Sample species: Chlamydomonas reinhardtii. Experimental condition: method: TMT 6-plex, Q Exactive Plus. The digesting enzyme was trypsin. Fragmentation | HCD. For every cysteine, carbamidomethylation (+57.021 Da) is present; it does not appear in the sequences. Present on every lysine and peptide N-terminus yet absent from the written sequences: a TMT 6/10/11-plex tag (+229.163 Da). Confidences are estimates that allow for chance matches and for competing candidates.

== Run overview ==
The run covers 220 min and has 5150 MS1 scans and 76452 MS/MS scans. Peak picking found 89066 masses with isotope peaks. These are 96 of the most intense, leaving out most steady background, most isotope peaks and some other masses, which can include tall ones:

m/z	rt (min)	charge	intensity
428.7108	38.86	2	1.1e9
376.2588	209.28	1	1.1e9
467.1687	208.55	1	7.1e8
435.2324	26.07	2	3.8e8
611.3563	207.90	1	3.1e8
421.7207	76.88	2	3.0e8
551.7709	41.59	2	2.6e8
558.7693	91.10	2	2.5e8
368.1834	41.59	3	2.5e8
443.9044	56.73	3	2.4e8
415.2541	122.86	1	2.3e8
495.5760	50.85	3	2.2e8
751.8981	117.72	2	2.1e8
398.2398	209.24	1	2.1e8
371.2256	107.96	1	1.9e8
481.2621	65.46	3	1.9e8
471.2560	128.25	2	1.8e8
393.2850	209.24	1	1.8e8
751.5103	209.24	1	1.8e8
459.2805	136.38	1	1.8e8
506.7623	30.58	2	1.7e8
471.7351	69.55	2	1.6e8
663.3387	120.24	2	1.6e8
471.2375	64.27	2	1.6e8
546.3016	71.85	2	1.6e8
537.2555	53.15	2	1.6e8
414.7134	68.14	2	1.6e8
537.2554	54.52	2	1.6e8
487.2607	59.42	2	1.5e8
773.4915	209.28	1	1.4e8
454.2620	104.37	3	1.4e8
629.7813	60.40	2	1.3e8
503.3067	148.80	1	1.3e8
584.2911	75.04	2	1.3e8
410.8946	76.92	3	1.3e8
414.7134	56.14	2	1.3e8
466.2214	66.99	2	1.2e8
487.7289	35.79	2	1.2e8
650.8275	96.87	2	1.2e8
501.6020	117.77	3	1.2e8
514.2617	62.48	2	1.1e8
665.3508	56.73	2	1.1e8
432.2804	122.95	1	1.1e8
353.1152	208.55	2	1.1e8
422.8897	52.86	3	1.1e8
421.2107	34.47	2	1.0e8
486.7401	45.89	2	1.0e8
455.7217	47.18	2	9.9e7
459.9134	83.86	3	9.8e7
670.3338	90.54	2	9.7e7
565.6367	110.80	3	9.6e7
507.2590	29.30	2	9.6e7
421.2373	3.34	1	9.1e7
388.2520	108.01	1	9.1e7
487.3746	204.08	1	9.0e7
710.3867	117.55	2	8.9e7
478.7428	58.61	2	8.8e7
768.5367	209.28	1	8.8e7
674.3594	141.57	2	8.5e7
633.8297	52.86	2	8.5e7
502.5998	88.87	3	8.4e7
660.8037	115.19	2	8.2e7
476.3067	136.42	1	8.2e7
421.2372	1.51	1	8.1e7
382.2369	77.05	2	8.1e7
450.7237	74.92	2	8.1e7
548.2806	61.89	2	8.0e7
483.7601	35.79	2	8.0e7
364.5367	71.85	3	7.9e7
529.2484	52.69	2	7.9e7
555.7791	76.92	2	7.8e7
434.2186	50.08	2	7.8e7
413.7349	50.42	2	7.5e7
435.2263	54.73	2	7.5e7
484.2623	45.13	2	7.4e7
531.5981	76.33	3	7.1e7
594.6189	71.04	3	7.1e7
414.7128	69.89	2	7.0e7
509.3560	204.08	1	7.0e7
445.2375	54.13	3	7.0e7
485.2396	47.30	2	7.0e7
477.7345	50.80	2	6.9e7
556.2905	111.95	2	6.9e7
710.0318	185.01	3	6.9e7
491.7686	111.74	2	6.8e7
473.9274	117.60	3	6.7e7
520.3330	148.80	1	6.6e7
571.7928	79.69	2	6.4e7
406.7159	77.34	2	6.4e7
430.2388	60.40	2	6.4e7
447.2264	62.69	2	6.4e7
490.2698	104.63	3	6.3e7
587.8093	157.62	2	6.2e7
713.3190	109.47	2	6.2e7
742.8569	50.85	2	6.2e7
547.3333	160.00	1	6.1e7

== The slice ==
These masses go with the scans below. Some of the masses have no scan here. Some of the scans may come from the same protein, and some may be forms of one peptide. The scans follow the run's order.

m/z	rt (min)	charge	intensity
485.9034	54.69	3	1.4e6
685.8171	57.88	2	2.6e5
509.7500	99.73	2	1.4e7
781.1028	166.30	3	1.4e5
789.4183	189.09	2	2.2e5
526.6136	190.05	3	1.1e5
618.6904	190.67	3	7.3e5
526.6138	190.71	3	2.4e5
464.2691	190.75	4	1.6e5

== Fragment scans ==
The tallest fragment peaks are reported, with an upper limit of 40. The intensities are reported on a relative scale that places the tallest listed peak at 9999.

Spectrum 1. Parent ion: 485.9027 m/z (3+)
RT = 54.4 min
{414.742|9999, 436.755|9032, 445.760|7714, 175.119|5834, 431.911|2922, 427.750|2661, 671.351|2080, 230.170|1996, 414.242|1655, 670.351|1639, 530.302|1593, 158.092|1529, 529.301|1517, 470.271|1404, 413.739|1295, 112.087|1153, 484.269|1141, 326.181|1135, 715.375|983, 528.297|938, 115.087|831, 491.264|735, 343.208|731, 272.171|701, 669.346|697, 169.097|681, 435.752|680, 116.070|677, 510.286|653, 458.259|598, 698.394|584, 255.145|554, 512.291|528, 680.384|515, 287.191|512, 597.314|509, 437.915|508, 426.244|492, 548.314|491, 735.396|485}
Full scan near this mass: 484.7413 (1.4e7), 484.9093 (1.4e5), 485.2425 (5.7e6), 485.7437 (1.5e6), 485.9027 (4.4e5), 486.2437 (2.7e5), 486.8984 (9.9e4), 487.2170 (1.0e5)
Top candidate: M[+15.9949]GTGS[+79.9663]ARPTPR
Confidence: 0.55
Next best: M[+15.9949]GT[+79.9663]GSARPTPR (0.35)
Annotation for the first candidate:
175.119 y1
272.171 y2
470.271 y4
158.092 y1-17
255.145 y2-17
680.384 y6-17
491.264 y10-98^2
528.297 b4-64
112.087 immonium R-17
230.170 cleaved tag

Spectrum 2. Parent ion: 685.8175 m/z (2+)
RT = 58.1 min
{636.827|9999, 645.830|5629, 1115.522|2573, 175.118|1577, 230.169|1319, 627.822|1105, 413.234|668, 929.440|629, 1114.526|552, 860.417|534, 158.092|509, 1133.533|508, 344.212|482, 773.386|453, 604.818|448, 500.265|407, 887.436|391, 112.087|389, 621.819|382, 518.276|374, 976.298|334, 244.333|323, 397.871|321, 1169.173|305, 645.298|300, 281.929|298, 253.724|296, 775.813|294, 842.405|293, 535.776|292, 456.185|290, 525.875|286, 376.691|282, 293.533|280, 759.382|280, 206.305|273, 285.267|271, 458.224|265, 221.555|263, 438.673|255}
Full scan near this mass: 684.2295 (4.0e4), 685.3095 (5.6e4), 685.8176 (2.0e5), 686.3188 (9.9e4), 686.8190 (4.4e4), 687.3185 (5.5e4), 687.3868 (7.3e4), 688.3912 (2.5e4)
Top candidate: NS[+79.9663]SPSGAGASAR
Confidence: 0.80
Annotation:
175.118 y1
773.386 y9
860.417 y10
344.212 b1
158.092 y1-17
842.405 y10-18
929.440 y11-98
413.234 b2-98
500.265 b3-98
636.827 precursor-98^2
112.087 immonium R-17
230.169 cleaved tag

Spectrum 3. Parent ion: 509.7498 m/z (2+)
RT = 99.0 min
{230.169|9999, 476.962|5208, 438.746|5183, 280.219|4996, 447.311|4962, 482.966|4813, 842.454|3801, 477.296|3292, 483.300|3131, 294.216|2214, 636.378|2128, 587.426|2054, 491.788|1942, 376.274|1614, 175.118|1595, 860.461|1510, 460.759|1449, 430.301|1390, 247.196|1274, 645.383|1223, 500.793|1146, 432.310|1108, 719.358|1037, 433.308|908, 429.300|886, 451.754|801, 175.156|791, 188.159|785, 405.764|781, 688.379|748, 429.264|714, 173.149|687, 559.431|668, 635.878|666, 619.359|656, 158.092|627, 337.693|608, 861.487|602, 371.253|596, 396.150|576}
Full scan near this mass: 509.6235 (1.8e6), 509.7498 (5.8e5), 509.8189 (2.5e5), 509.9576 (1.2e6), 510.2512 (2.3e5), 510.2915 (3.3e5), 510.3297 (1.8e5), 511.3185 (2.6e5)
Top candidate: AGAT[+79.9663]SFR
Confidence: 0.45
Next best: AGATS[+79.9663]FR (0.45)
Annotation for the first candidate:
175.118 y1
429.264 b3
158.092 y1-17
460.759 precursor-98^2
230.169 cleaved tag

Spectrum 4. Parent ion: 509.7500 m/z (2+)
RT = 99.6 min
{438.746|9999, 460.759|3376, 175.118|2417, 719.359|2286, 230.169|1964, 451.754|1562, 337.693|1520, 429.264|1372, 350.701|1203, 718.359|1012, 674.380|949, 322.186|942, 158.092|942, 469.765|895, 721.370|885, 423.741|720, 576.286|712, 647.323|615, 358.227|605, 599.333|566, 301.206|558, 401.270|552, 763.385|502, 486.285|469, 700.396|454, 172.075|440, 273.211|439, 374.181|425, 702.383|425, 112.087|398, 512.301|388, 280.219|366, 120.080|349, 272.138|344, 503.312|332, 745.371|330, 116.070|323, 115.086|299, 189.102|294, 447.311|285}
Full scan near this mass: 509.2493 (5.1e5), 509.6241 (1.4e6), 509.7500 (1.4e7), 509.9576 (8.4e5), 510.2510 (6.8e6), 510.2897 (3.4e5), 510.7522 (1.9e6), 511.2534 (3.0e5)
Top candidate: AGAT[+79.9663]SFR
Confidence: 0.55
Next best: AGATS[+79.9663]FR (0.45)
Annotation for the first candidate:
175.118 y1
322.186 y2
301.206 b1
358.227 b2
429.264 b3
158.092 y1-17
512.301 b4-98
599.333 b5-98
273.211 a1
401.270 a3
460.759 precursor-98^2
112.087 immonium R-17
120.080 immonium F
230.169 cleaved tag

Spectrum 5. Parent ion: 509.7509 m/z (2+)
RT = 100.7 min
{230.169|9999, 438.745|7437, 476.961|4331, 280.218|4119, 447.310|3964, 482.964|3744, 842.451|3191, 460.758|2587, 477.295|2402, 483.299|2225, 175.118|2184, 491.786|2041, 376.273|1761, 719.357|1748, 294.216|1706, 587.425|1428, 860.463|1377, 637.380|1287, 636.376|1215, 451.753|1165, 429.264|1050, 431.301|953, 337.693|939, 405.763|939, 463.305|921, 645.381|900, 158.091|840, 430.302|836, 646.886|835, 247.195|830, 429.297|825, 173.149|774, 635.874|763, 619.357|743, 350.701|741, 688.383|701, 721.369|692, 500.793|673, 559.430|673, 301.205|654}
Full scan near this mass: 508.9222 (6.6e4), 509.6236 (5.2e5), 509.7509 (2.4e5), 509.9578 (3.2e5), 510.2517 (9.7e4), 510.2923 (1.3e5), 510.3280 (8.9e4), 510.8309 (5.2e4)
Top candidate: AGAT[+79.9663]SFR
Confidence: 0.45
Next best: AGATS[+79.9663]FR (0.45)
Annotation for the first candidate:
175.118 y1
301.205 b1
429.264 b3
158.091 y1-17
460.758 precursor-98^2
230.169 cleaved tag

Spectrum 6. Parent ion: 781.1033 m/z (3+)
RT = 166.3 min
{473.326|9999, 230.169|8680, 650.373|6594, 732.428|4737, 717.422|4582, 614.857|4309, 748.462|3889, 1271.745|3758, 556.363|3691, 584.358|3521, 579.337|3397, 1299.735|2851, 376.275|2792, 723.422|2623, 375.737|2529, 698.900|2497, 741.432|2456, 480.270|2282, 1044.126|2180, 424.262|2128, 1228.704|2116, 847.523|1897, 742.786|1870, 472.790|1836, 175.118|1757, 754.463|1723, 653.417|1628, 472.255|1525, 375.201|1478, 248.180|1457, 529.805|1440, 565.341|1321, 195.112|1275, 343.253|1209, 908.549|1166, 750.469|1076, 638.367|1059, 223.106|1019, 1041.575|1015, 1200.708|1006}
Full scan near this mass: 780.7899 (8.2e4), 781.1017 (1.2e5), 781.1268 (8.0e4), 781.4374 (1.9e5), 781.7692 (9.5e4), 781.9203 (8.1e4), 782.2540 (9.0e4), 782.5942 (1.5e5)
Top candidate: TETRLEVVAAPPPPT[+79.9663]PK
Confidence: 0.99
Annotation:
376.275 y1
473.326 y2
480.270 b6^2
529.805 b7^2
579.337 b8^2
1228.704 b9
614.857 b9^2
1299.735 b10
650.373 b10^2
698.900 b11^2
556.363 y3-98
653.417 y4-98
750.469 y5-98
375.737 y5-98^2
847.523 y6-98
424.262 y6-98^2
472.790 y7-98^2
1041.575 b7-17
1200.708 a9
1271.745 a10
195.112 PP internal
230.169 cleaved tag

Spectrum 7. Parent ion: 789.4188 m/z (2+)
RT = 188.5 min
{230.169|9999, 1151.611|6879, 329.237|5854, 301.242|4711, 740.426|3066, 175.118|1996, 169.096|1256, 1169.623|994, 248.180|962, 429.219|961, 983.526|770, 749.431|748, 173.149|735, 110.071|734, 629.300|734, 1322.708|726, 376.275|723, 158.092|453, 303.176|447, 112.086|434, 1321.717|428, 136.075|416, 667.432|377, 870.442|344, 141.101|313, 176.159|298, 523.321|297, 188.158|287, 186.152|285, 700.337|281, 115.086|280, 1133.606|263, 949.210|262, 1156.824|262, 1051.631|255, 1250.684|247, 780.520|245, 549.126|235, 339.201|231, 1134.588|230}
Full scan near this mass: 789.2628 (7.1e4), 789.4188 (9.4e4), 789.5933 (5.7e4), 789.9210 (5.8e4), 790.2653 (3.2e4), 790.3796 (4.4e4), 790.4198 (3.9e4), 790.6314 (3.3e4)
Top candidate: VPALGLAAEGS[+79.9663]QR
Confidence: 0.99
Annotation:
175.118 y1
303.176 y2
329.237 b1
667.432 b5
780.520 b6
1051.631 b9
158.092 y1-17
429.219 y4-98
629.300 y6-98
700.337 y7-98
870.442 y9-98
983.526 y10-98
1151.611 y12-98
301.242 a1
740.426 precursor-98^2
141.101 PA-28 internal
169.096 PA internal
339.201 PALG internal
523.321 PALGLA internal
112.086 immonium R-17
230.169 cleaved tag

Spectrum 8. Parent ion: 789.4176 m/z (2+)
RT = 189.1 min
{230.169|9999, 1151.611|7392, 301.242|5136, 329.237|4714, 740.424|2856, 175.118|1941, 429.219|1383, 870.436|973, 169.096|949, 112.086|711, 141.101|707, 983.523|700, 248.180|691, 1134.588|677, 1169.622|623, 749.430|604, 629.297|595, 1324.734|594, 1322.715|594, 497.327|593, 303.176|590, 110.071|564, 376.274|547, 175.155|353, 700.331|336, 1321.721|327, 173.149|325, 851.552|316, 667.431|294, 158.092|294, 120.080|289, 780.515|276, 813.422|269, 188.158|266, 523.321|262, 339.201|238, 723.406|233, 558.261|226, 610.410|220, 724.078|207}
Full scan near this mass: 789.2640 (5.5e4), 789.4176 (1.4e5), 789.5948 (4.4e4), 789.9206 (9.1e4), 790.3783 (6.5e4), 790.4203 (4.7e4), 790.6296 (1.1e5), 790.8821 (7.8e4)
Same precursor as scan 7. Recurring here: that scan's b1, b5, b6, y1 and y2.
Top candidate: VPALGLAAEGS[+79.9663]QR
Confidence: 0.99
Annotation:
175.118 y1
303.176 y2
329.237 b1
497.327 b3
610.410 b4
667.431 b5
780.515 b6
851.552 b7
158.092 y1-17
429.219 y4-98
558.261 y5-98
629.297 y6-98
700.331 y7-98
813.422 y8-98
870.436 y9-98
983.523 y10-98
1151.611 y12-98
301.242 a1
740.424 precursor-98^2
141.101 PA-28 internal
169.096 PA internal
339.201 PALG internal
523.321 PALGLA internal
112.086 immonium R-17
230.169 cleaved tag

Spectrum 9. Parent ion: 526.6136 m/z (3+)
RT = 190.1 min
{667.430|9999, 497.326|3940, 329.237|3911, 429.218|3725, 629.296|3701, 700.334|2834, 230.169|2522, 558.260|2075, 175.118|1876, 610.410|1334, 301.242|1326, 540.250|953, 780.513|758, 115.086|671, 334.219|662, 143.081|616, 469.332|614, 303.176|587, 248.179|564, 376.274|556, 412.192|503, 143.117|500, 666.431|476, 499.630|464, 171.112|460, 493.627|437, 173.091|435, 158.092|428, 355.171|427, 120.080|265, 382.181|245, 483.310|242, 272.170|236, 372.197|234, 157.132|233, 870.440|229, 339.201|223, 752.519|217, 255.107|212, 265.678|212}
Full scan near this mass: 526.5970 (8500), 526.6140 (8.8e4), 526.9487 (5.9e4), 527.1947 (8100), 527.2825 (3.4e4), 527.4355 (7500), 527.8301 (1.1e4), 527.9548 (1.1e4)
Same neutral mass as scan 8, in a different charge state. Recurring here: that scan's b1, b3, b4, b5, b6, y1 and y2.
Top candidate: VPALGLAAEGS[+79.9663]QR
Confidence: 0.99
Annotation:
175.118 y1
303.176 y2
329.237 b1
497.326 b3
610.410 b4
667.430 b5
780.513 b6
158.092 y1-17
372.197 y3-98
429.218 y4-98
558.260 y5-98
629.296 y6-98
700.334 y7-98
870.440 y9-98
301.242 a1
469.332 a3
752.519 a6
115.086 AA-28 internal
143.081 AA internal
143.117 LG-28 internal
171.112 LG internal
339.201 PALG internal
230.169 cleaved tag

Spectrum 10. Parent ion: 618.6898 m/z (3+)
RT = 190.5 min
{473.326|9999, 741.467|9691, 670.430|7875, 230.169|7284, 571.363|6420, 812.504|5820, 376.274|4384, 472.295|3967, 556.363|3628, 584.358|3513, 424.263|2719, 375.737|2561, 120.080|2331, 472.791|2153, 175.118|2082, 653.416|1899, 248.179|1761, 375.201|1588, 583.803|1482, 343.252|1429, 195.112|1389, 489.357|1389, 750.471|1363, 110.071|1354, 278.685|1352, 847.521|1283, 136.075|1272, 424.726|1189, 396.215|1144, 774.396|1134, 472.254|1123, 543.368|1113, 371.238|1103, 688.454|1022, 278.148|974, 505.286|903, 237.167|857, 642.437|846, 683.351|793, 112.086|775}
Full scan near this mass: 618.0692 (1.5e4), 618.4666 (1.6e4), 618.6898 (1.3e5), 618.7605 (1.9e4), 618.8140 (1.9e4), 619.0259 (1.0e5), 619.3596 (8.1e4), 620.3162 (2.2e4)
Against scan 6, this peptide measures about 487.24 Da lighter. The peaks in common include that scan's y1 and y2. Moved by the same mass: that scan's b9 to 741.467 (b5 here), b10 to 812.504 (b6 here).
Top candidate: LEVVAAPPPPT[+79.9663]PK
Confidence: 0.99
Annotation:
376.274 y1
473.326 y2
237.167 y2^2
424.726 y5^2
343.252 b1
472.295 b2
571.363 b3
670.430 b4
741.467 b5
812.504 b6
556.363 y3-98
278.685 y3-98^2
653.416 y4-98
750.471 y5-98
375.737 y5-98^2
847.521 y6-98
424.263 y6-98^2
472.791 y7-98^2
583.803 y9-18^2
543.368 a3
642.437 a4
195.112 PP internal
230.169 cleaved tag

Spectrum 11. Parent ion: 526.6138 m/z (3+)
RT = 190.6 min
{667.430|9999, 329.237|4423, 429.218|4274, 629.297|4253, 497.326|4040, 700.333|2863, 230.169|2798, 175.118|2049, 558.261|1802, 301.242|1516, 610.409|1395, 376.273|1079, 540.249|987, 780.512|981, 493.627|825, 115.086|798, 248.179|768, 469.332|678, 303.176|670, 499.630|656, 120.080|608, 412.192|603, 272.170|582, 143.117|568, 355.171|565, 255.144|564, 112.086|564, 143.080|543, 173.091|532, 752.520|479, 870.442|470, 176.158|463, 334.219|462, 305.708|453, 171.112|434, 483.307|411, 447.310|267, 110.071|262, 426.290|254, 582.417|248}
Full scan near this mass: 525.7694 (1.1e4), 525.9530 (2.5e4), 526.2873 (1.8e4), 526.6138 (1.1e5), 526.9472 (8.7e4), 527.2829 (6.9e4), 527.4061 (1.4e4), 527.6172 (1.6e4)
Same precursor as scan 9. Recurring here: scan 9's b1, b3, b4, b5, b6, y1 and y2.
Top candidate: VPALGLAAEGS[+79.9663]QR
Confidence: 0.99
Annotation:
175.118 y1
303.176 y2
329.237 b1
426.290 b2
497.326 b3
610.409 b4
667.430 b5
780.512 b6
429.218 y4-98
558.261 y5-98
629.297 y6-98
700.333 y7-98
870.442 y9-98
301.242 a1
469.332 a3
582.417 a4
752.520 a6
115.086 AA-28 internal
143.080 AA internal
143.117 LG-28 internal
171.112 LG internal
112.086 immonium R-17
230.169 cleaved tag

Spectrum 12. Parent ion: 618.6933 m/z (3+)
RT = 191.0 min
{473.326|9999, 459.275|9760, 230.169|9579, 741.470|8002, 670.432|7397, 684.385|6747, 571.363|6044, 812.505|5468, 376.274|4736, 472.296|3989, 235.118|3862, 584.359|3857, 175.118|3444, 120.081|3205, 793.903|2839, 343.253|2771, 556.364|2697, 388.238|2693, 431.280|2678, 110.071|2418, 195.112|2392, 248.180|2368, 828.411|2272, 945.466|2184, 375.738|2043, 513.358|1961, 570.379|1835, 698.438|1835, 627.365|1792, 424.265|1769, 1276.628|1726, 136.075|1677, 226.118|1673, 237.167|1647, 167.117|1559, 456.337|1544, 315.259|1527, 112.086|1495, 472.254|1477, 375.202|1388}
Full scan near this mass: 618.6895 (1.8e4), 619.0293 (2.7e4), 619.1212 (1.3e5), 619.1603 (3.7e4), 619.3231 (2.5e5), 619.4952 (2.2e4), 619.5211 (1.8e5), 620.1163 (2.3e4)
Same precursor as scan 10. Shared peaks include scan 10's b2, b3, b4, b5, b6, y1, y2 and y2^2.
Top candidate: LEVVAAPPPPT[+79.9663]PK
Confidence: 0.90
Annotation:
376.274 y1
473.326 y2
237.167 y2^2
343.253 b1
472.296 b2
571.363 b3
670.432 b4
741.470 b5
812.505 b6
556.364 y3-98
375.738 y5-98^2
424.265 y6-98^2
315.259 a1
167.117 PP-28 internal
195.112 PP internal
230.169 cleaved tag

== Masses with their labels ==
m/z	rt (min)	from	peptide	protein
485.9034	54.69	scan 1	M[+15.9949]GTGS[+79.9663]ARPTPR (site uncertain)	Uncharacterized protein (A0A2K3D8B9)
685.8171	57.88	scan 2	NS[+79.9663]SPSGAGASAR (uncertain)	Uncharacterized protein (A0A2K3D8B9), if the peptide is right
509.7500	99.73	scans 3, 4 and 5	AGAT[+79.9663]SFR (site uncertain)	Uncharacterized protein (A0A2K3D8B9)
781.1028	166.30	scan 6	TETRLEVVAAPPPPT[+79.9663]PK	Uncharacterized protein (A0A2K3D8B9)
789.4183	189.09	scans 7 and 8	VPALGLAAEGS[+79.9663]QR	Uncharacterized protein (A0A2K3D8B9)
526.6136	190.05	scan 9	VPALGLAAEGS[+79.9663]QR	Uncharacterized protein (A0A2K3D8B9)
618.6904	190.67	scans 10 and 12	LEVVAAPPPPT[+79.9663]PK	Uncharacterized protein (A0A2K3D8B9)
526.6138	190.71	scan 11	VPALGLAAEGS[+79.9663]QR	Uncharacterized protein (A0A2K3D8B9)
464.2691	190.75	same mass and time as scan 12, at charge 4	LEVVAAPPPPT[+79.9663]PK	Uncharacterized protein (A0A2K3D8B9)

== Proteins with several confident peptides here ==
- Scans 1, 3, 4, 5, 6, 7, 8, 9, 10, 11 and 12: 5 peptides of Uncharacterized protein (CHLRE_11g475600v5, A0A2K3D8B9). These scans cover residues 3033-3045, 3056-3073 and 3681-3697 of its 3707 residues. Scan 2 may belong here too.